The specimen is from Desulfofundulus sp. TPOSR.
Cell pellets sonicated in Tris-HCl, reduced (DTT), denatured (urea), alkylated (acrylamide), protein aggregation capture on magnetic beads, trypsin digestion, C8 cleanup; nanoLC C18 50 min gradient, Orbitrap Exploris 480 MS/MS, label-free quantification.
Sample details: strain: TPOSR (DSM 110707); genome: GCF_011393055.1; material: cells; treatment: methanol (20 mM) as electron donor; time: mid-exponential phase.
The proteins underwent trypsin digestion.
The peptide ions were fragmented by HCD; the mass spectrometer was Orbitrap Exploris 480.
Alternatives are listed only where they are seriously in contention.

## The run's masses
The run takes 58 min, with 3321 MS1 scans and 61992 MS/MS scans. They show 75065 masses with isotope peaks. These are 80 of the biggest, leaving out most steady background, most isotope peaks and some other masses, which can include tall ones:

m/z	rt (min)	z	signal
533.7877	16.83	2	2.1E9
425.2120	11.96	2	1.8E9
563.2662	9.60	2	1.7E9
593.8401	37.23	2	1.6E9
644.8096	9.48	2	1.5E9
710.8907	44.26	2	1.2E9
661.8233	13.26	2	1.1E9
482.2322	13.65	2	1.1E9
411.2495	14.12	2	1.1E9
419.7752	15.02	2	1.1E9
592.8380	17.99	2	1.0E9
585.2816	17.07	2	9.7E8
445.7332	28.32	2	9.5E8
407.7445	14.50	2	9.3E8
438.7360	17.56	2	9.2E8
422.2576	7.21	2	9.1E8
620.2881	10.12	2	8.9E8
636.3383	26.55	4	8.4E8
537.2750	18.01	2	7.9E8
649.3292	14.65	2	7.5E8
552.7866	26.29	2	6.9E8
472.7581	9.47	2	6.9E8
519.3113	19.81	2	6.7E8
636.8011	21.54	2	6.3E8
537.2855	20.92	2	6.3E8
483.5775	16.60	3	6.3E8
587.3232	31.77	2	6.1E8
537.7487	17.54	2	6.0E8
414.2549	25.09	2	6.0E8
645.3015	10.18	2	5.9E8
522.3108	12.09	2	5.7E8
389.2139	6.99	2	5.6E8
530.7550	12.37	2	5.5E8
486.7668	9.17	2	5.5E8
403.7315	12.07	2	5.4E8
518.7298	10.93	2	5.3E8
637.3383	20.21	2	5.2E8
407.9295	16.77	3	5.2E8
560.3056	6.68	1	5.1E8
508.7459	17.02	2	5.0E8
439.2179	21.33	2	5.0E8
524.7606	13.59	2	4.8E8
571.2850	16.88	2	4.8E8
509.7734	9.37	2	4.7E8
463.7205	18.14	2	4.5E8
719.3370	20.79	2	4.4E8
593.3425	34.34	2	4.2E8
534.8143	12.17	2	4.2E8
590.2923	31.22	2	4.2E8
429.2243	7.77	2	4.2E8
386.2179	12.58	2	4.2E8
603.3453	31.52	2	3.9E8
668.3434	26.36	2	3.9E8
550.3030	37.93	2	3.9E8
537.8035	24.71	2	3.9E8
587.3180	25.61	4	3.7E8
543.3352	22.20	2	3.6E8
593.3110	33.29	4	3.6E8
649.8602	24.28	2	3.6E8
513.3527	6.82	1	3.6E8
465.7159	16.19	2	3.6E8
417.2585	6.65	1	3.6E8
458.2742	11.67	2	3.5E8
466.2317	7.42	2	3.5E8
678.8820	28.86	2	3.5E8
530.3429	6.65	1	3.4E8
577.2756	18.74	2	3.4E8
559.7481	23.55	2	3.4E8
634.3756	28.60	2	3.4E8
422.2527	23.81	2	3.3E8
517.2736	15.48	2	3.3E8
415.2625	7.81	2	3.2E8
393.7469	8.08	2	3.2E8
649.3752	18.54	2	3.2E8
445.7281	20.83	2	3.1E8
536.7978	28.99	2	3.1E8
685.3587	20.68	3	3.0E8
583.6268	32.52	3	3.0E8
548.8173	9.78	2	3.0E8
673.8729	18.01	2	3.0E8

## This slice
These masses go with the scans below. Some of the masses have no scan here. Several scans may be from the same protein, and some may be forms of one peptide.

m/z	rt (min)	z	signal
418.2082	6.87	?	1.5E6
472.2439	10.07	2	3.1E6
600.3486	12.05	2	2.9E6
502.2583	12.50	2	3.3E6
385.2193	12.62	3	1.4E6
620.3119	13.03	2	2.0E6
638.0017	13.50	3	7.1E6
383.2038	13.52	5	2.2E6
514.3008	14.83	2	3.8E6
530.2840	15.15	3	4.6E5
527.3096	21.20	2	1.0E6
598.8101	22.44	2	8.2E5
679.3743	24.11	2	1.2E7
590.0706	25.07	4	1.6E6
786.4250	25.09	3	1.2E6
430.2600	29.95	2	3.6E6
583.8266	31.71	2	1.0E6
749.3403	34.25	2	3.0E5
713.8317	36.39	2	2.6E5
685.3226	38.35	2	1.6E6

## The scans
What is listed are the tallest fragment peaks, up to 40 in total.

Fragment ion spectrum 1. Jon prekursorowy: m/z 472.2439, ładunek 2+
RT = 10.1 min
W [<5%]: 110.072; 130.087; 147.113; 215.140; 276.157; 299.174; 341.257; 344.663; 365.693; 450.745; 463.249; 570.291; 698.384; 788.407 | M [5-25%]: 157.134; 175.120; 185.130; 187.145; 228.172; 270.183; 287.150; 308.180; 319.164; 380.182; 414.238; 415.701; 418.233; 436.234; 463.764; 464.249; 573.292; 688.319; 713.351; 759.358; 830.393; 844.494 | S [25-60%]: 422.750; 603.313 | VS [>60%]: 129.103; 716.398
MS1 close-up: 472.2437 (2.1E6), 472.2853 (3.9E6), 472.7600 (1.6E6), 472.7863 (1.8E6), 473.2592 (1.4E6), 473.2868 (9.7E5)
Labelled peaks:
y1	175.120
y4	436.234
y5	573.292
y5++	287.150
y6	688.319
y6++	344.663
y7	759.358
y7++	380.182
y8	830.393
y8++	415.701
b2	185.130
a2	157.134
a3	228.172
Imm-H	110.072
Match: LAADHGGFR 99%
Protein: Ribose 5-phosphate isomerase B (SAMN02745219_02053, A0A1M6HMZ6, Desulfofundulus thermosubterraneus)

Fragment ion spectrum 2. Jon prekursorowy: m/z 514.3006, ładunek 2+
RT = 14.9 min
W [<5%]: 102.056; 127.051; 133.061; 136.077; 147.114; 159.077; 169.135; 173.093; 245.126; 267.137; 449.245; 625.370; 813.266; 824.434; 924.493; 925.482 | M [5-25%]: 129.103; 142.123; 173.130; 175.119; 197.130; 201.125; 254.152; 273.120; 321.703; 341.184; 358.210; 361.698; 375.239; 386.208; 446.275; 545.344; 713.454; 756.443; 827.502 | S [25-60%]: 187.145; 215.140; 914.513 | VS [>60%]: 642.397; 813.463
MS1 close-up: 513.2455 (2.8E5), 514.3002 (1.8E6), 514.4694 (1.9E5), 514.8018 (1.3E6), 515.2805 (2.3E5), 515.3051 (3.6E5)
Labelled peaks:
y1	175.119
y3	375.239
y4	446.275
y5	545.344
y6	642.397
y6++	321.703
y7	756.443
y8	813.463
y9	914.513
b2	215.140
b4	386.208
y3-NH3	358.210
y6-NH3	625.370
y9-NH3++	449.245
b2-H2O	197.130
b3-H2O	254.152
a2	187.145
TG internal	159.077
AT internal	173.093
TV-CO internal	173.130
TV internal	201.125
TGN internal	273.120
Match: ITGNPVATVR 99%
Protein: UPF0173 metal-dependent hydrolase SAMN02745219_00930 (SAMN02745219_00930, A0A1M6DIU6, Desulfofundulus thermosubterraneus)

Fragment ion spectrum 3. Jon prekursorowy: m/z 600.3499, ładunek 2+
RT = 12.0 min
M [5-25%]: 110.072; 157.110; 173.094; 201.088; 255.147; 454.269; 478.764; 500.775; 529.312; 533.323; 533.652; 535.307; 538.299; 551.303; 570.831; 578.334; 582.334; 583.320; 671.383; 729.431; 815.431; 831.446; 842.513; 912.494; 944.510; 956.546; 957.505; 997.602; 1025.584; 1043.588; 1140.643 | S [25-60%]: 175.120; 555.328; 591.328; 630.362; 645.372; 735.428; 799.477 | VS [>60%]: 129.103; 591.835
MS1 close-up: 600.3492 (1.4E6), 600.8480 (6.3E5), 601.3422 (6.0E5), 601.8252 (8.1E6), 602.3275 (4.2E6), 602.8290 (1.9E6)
Labelled peaks:
y1	175.120
y7	645.372
y11	1043.588
b5	555.328
b10	912.494
b11	1025.584
y1-H2O	157.110
b5-NH3	538.299
parent-NH3++	591.835
Match: RVEAVTGAGALR 45%; alternatively RVLADQTQIR 40%
Protein: Alanine--tRNA ligase (alaS, A0A1M6ID53, Desulfofundulus thermosubterraneus), if the peptide is right

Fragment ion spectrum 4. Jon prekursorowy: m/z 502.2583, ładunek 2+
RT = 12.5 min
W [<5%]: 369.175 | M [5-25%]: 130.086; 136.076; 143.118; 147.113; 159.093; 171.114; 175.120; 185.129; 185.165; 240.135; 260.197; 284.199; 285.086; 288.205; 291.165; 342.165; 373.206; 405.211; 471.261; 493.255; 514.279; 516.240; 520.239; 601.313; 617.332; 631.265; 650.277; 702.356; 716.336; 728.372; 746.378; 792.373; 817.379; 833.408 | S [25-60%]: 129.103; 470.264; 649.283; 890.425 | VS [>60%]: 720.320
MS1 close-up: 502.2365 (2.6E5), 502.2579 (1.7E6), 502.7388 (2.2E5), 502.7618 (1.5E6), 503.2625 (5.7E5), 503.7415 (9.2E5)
Labelled peaks:
y1	147.113
y3	291.165
y4	405.211
y5	520.239
y6	649.283
y7	720.320
y8	833.408
y9	890.425
b2	171.114
b3	284.199
y1-H2O	129.103
y1-NH3	130.086
a2	143.118
parent-H2O++	493.255
IA internal	185.129
Match: LGIAEDNSGK 99%
Protein: MinD superfamily P-loop ATPase, contains an inserted ferredoxin domain (SAMN02745219_02246, A0A1M6I8J5, Desulfofundulus thermosubterraneus)

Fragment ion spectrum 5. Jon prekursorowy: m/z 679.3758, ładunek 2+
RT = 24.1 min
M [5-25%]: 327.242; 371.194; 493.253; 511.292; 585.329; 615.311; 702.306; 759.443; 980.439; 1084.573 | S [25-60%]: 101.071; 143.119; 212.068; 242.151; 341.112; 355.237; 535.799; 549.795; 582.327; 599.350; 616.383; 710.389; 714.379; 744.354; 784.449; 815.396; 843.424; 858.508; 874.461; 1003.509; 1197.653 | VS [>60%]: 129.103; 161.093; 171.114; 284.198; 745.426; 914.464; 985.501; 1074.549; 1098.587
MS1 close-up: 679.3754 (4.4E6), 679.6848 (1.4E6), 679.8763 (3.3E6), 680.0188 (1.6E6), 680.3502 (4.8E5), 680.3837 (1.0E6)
Relative to scan 4, the neutral mass is about 354.24 Da heavier. The peaks in common include that scan's b2 and b3. Moved by the same mass: scan 4's y4 to 759.443 (y8 here), y5 to 874.461 (y9 here), y6 to 1003.509 (y10 here), y7 to 1074.549 (y11 here).
Labelled peaks:
y2	161.093
y8	759.443
y9	874.461
y10	1003.509
y11	1074.549
b2	171.114
b3	284.198
b4	355.237
b10	985.501
b10++	493.253
b11	1098.587
b11++	549.795
b12	1197.653
y3-H2O	242.151
a2	143.119
a4	327.242
GIAE internal	371.194
Match: LGIAEDNSGKLVAA 99%
Protein: MinD superfamily P-loop ATPase, contains an inserted ferredoxin domain (SAMN02745219_02246, A0A1M6I8J5, Desulfofundulus thermosubterraneus)

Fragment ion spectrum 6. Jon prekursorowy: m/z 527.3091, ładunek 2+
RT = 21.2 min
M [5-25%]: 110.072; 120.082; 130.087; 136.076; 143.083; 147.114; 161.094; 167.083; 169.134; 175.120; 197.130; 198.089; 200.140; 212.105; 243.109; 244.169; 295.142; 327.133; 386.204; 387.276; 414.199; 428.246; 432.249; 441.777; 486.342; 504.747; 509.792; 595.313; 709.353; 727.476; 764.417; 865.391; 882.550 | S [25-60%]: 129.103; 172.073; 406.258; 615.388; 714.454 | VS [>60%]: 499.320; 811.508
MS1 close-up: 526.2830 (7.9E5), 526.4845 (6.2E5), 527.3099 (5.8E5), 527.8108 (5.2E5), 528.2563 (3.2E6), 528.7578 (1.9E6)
Labelled peaks:
y1	175.120
y3	387.276
y4	486.342
y5	615.388
y6	714.454
y7	811.508
y7++	406.258
y8	882.550
y8++	441.777
b2	172.073
b3	243.109
PV-CO internal	169.134
PV internal	197.130
Match: GNAPVEVVIR 99%
Protein: WYL domain-containing protein (GFC01_00025, A0A6N7ILZ5, Desulfofundulus thermobenzoicus)

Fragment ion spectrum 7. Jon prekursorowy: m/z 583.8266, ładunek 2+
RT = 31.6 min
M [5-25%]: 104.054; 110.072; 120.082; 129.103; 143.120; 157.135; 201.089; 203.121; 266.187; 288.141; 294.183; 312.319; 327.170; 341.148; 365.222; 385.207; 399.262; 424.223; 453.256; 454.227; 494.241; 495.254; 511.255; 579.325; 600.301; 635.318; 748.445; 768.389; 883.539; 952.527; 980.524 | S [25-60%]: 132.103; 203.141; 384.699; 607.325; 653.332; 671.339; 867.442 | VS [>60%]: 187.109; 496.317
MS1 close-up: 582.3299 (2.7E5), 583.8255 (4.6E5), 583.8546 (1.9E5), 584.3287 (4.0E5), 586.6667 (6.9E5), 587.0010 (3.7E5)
Labelled peaks:
y1	132.103
y2	203.141
y4	399.262
y5	496.317
b2	201.089
b7	600.301
b8	671.339
b9	768.389
b5-H2O	424.223
b6-H2O	495.254
b8-H2O	653.332
PPV internal	294.183
ASAP internal	327.170
APPV internal	365.222
Match: EALGAASAPPVAL 99%
Protein: CO-methylating acetyl-CoA synthase corrinoid iron-sulfur protein large subunit (SAMN02745219_00979, A0A1M6DNA6, Desulfofundulus thermosubterraneus)

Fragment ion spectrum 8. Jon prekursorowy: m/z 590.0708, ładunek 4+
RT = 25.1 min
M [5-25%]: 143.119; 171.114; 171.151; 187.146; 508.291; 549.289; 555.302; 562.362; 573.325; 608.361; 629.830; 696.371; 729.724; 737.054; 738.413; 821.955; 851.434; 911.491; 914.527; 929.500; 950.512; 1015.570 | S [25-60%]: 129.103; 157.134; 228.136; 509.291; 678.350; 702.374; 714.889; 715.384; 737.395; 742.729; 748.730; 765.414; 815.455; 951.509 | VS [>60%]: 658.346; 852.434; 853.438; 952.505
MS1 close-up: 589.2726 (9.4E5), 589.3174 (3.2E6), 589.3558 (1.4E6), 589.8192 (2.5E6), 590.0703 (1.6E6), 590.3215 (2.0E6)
Labelled peaks:
y4	555.302
y5	702.374
y6	815.455
y7	914.527
y8	1015.570
y8++	508.291
y10++	629.830
y11++	658.346
y12++	714.889
y13++	765.414
y14++	821.955
y19+++	729.724
y20+++	748.730
b2	171.114
b9	929.500
y1-H2O	129.103
b9-H2O	911.491
a2	143.119
y12++ M+1	715.384
Match: IGTGEKELTLGNETVLFRHDK 99%
Protein: CO-methylating acetyl-CoA synthase corrinoid iron-sulfur protein large subunit (SAMN02745219_00979, A0A1M6DNA6, Desulfofundulus thermosubterraneus)

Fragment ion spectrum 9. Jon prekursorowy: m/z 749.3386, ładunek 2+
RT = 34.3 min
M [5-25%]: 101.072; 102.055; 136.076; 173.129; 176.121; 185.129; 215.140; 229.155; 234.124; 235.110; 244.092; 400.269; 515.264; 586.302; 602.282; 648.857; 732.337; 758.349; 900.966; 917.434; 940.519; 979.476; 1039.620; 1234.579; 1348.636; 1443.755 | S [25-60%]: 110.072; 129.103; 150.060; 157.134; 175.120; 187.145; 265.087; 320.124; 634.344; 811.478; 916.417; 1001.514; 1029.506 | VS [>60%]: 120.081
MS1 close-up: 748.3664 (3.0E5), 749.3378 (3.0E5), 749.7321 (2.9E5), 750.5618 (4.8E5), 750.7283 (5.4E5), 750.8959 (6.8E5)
Labelled peaks:
y1	150.060
y2	265.087
b2	215.140
b4	515.264
b5	586.302
b7	758.349
b9	916.417
b10	1029.506
b13	1348.636
a2	187.145
a10	1001.514
AGD internal	244.092
FGD internal	320.124
Imm-H	110.072
Imm-F	120.081
Imm-Y	136.076
Match: TIYHAGDTGLFGDM 90%
Protein: UPF0173 metal-dependent hydrolase SAMN02745219_00930 (SAMN02745219_00930, A0A1M6DIU6, Desulfofundulus thermosubterraneus)

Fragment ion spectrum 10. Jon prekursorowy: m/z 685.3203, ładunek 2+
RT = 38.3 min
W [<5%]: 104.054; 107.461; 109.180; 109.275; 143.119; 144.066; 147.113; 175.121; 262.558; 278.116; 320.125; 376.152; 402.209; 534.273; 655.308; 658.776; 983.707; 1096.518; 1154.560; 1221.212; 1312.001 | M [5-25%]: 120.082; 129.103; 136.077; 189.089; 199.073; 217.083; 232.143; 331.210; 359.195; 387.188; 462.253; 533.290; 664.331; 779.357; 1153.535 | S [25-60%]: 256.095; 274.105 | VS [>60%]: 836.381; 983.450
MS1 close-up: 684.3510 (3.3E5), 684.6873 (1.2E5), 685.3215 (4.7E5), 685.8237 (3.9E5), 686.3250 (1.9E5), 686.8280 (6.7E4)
Labelled peaks:
y1	175.121
y2	232.143
y3	331.210
y4	462.253
y5	533.290
y6	664.331
y7	779.357
y8	836.381
y9	983.450
b2	217.083
b3	274.105
b4	387.188
b2-H2O	199.073
b3-H2O	256.095
a2	189.089
a4	359.195
FGD internal	320.125
Imm-M	104.054
Imm-F	120.082
Match: DTGLFGDMAMVGR 99%
Protein: UPF0173 metal-dependent hydrolase SAMN02745219_00930 (SAMN02745219_00930, A0A1M6DIU6, Desulfofundulus thermosubterraneus)

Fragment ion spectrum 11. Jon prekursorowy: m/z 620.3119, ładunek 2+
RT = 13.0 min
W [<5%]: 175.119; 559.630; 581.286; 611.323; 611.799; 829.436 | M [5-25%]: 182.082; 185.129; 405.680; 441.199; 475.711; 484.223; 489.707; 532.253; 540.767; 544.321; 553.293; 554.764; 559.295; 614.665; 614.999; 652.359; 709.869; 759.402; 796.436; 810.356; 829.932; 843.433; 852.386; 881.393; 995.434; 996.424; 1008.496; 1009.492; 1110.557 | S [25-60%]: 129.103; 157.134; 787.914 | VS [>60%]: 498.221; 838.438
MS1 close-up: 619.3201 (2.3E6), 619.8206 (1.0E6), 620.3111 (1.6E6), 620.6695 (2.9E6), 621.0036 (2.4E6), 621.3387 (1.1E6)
Labelled peaks:
b5	581.286
b7	810.356
b7++	405.680
b8	881.393
b8++	441.199
b9	995.434
b9++	498.221
b10++	554.764
b9-NH3++	489.707
parent-NH3++	611.799
Match: ASREHNDANIL 98%
Protein: Ribose 5-phosphate isomerase B (SAMN02745219_02053, A0A1M6HMZ6, Desulfofundulus thermosubterraneus)

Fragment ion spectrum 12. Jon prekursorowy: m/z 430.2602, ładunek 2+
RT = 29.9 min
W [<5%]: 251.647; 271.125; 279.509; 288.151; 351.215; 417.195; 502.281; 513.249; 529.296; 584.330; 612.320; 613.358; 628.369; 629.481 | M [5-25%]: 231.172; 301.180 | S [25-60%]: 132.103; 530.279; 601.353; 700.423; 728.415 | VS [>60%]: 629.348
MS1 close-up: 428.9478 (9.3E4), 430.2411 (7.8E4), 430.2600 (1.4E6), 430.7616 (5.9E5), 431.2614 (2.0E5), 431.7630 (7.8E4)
Labelled peaks:
y1	132.103
y2	231.172
b2	288.151
b3	417.195
b4	530.279
b5	629.348
b6	728.415
b2-NH3	271.125
b4-NH3	513.249
b5-NH3	612.320
a4	502.281
a5	601.353
a6	700.423
Match: MRELVVL 98%
Protein: MinD superfamily P-loop ATPase, contains an inserted ferredoxin domain (SAMN02745219_02246, A0A1M6I8J5, Desulfofundulus thermosubterraneus)

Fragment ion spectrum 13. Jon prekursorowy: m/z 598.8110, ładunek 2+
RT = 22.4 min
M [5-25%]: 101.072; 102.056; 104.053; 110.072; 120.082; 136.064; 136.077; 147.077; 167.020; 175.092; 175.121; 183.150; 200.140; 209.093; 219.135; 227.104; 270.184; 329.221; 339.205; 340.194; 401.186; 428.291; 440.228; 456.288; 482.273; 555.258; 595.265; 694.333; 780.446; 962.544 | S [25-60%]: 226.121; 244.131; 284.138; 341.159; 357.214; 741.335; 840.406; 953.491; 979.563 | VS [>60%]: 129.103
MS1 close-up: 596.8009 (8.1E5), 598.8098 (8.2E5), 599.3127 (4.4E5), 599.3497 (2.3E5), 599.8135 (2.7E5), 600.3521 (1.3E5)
Labelled peaks:
y1	147.077
y2	284.138
y3	341.159
y4	440.228
y5	555.258
y6	741.335
y7	840.406
y8	953.491
b2	244.131
b3	357.214
b4	456.288
b2-H2O	226.121
b2-NH3	227.104
b3-H2O	339.205
a3	329.221
a4	428.291
VWD internal	401.186
Imm-Q	101.072
Imm-H	110.072
Match: DKIVWDVGHQ 99%
Protein: 1-deoxy-D-xylulose-5-phosphate synthase (dxs, A0A1M6I6A2, Desulfofundulus thermosubterraneus)

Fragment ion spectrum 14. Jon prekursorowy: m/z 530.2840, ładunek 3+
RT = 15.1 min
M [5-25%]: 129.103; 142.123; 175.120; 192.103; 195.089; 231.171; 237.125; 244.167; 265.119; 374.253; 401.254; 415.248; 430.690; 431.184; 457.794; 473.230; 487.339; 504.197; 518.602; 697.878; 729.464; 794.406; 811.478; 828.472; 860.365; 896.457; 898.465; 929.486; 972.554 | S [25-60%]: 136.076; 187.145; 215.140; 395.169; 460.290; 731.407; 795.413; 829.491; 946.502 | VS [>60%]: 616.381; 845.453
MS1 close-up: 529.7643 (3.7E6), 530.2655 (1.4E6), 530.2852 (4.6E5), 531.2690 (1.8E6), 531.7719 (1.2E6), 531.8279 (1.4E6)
Labelled peaks:
y1	175.120
y3	374.253
y4	487.339
y5	616.381
y6	729.464
y9	972.554
y13++	697.878
b2	195.089
b5	504.197
b8++	395.169
b9	860.365
b9++	430.690
Match: GHGDHLGDAIEIAKR 90%
Protein: UPF0173 metal-dependent hydrolase SAMN02745219_00930 (SAMN02745219_00930, A0A1M6DIU6, Desulfofundulus thermosubterraneus)

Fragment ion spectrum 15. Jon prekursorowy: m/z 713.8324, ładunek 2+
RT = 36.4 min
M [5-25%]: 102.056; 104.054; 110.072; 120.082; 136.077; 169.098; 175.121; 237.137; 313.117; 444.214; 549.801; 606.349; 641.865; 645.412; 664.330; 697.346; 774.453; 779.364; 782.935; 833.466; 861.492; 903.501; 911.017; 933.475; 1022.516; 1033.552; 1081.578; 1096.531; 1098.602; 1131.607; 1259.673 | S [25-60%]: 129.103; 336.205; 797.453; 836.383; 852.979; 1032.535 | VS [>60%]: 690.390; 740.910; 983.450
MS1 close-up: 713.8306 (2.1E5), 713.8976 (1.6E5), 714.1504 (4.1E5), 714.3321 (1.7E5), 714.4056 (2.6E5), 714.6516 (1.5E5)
Compared with scan 10, this peptide measures about 57.02 Da heavier. Recurring here: scan 10's y1, y6, y7, y8 and y9. Shifted by that mass: that scan's b4 to 444.214 (b5 here).
Labelled peaks:
y1	175.121
y6	664.330
y7	779.364
y8	836.383
y9	983.450
y10	1096.531
b5	444.214
b4-H2O	313.117
Imm-M	104.054
Imm-F	120.082
Match: GDTGLFGDMAMVGR 90%
Protein: UPF0173 metal-dependent hydrolase SAMN02745219_00930 (SAMN02745219_00930, A0A1M6DIU6, Desulfofundulus thermosubterraneus)

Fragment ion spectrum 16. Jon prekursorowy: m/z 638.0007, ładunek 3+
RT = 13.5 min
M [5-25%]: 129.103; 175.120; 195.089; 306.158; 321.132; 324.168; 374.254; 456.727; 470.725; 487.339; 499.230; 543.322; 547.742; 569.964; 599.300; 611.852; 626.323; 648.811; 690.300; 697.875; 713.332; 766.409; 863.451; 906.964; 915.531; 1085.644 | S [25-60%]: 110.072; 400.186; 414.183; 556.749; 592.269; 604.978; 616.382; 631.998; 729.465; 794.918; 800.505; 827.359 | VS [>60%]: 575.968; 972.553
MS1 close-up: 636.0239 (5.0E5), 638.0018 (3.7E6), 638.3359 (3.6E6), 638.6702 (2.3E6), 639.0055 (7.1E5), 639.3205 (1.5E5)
Compared with scan 14, this peptide measures about 323.15 Da heavier. Recurring here: scan 14's y1, y3, y4, y5, y6, y9 and y13++. Shifted by that mass, divided by the ion's charge: scan 14's b5 to 827.359 (b8 here), b8++ to 556.749 (b11++ here), b9++ to 592.269 (b12++ here).
Labelled peaks:
y1	175.120
y3	374.254
y4	487.339
y5	616.382
y6	729.465
y7	800.505
y8	915.531
y9	972.553
y10	1085.644
y10++	543.322
y11++	611.852
y13++	697.875
y14++	766.409
y15++	794.918
y16++	863.451
y16+++	575.968
y17++	906.964
y17+++	604.978
b3	324.168
b7	690.300
b8	827.359
b8++	414.183
b9++	470.725
b11++	556.749
b12++	592.269
b13++	648.811
b14++	713.332
b3-H2O	306.158
b11-H2O++	547.742
parent-H2O+++	631.998
HG internal	195.089
Imm-H	110.072
Match: VSHGHGDHLGDAIEIAKR 99%
Protein: UPF0173 metal-dependent hydrolase SAMN02745219_00930 (SAMN02745219_00930, A0A1M6DIU6, Desulfofundulus thermosubterraneus)

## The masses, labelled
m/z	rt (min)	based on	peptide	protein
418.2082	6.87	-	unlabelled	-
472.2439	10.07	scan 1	LAADHGGFR	Ribose 5-phosphate isomerase B (A0A1M6HMZ6)
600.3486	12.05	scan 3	RVEAVTGAGALR (only a guess)	alaS, if the peptide is right
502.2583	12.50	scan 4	LGIAEDNSGK	MinD superfamily P-loop ATPase, contains an inserted ferredoxin domain (A0A1M6I8J5)
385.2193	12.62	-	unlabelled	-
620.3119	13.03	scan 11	ASREHNDANIL	Ribose 5-phosphate isomerase B (A0A1M6HMZ6)
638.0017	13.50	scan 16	VSHGHGDHLGDAIEIAKR	UPF0173 metal-dependent hydrolase SAMN02745219_00930 (A0A1M6DIU6)
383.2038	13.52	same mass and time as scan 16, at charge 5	VSHGHGDHLGDAIEIAKR	UPF0173 metal-dependent hydrolase SAMN02745219_00930 (A0A1M6DIU6)
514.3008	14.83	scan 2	ITGNPVATVR	UPF0173 metal-dependent hydrolase SAMN02745219_00930 (A0A1M6DIU6)
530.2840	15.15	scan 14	GHGDHLGDAIEIAKR	UPF0173 metal-dependent hydrolase SAMN02745219_00930 (A0A1M6DIU6)
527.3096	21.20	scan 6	GNAPVEVVIR	WYL domain-containing protein (A0A6N7ILZ5)
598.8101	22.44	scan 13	DKIVWDVGHQ	dxs
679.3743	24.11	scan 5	LGIAEDNSGKLVAA	MinD superfamily P-loop ATPase, contains an inserted ferredoxin domain (A0A1M6I8J5)
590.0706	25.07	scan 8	IGTGEKELTLGNETVLFRHDK	CO-methylating acetyl-CoA synthase corrinoid iron-sulfur protein large subunit (A0A1M6DNA6)
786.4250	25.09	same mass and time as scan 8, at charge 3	IGTGEKELTLGNETVLFRHDK	CO-methylating acetyl-CoA synthase corrinoid iron-sulfur protein large subunit (A0A1M6DNA6)
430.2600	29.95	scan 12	MRELVVL	MinD superfamily P-loop ATPase, contains an inserted ferredoxin domain (A0A1M6I8J5)
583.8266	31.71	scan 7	EALGAASAPPVAL	CO-methylating acetyl-CoA synthase corrinoid iron-sulfur protein large subunit (A0A1M6DNA6)
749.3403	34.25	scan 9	TIYHAGDTGLFGDM	UPF0173 metal-dependent hydrolase SAMN02745219_00930 (A0A1M6DIU6)
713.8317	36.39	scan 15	GDTGLFGDMAMVGR	UPF0173 metal-dependent hydrolase SAMN02745219_00930 (A0A1M6DIU6)
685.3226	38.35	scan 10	DTGLFGDMAMVGR	UPF0173 metal-dependent hydrolase SAMN02745219_00930 (A0A1M6DIU6)

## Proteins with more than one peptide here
- Scans 1 and 11: 2 peptides of Ribose 5-phosphate isomerase B (SAMN02745219_02053, A0A1M6HMZ6, Desulfofundulus thermosubterraneus). These scans cover residues 5-13 and 94-104 of its 196 residues.
- Scans 2, 9, 10, 14, 15 and 16: 6 peptides of UPF0173 metal-dependent hydrolase SAMN02745219_00930 (SAMN02745219_00930, A0A1M6DIU6, Desulfofundulus thermosubterraneus). These scans cover residues 25-34, 45-62 and 134-152 of its 227 residues.
- Scans 4, 5 and 12: 3 peptides of MinD superfamily P-loop ATPase, contains an inserted ferredoxin domain (SAMN02745219_02246, A0A1M6I8J5, Desulfofundulus thermosubterraneus). These scans cover residues 1-7 and 134-147 of its 288 residues.
- Scans 7 and 8: 2 peptides of CO-methylating acetyl-CoA synthase corrinoid iron-sulfur protein large subunit (SAMN02745219_00979, A0A1M6DNA6, Desulfofundulus thermosubterraneus). These scans cover residues 51-63 and 66-86 of its 445 residues.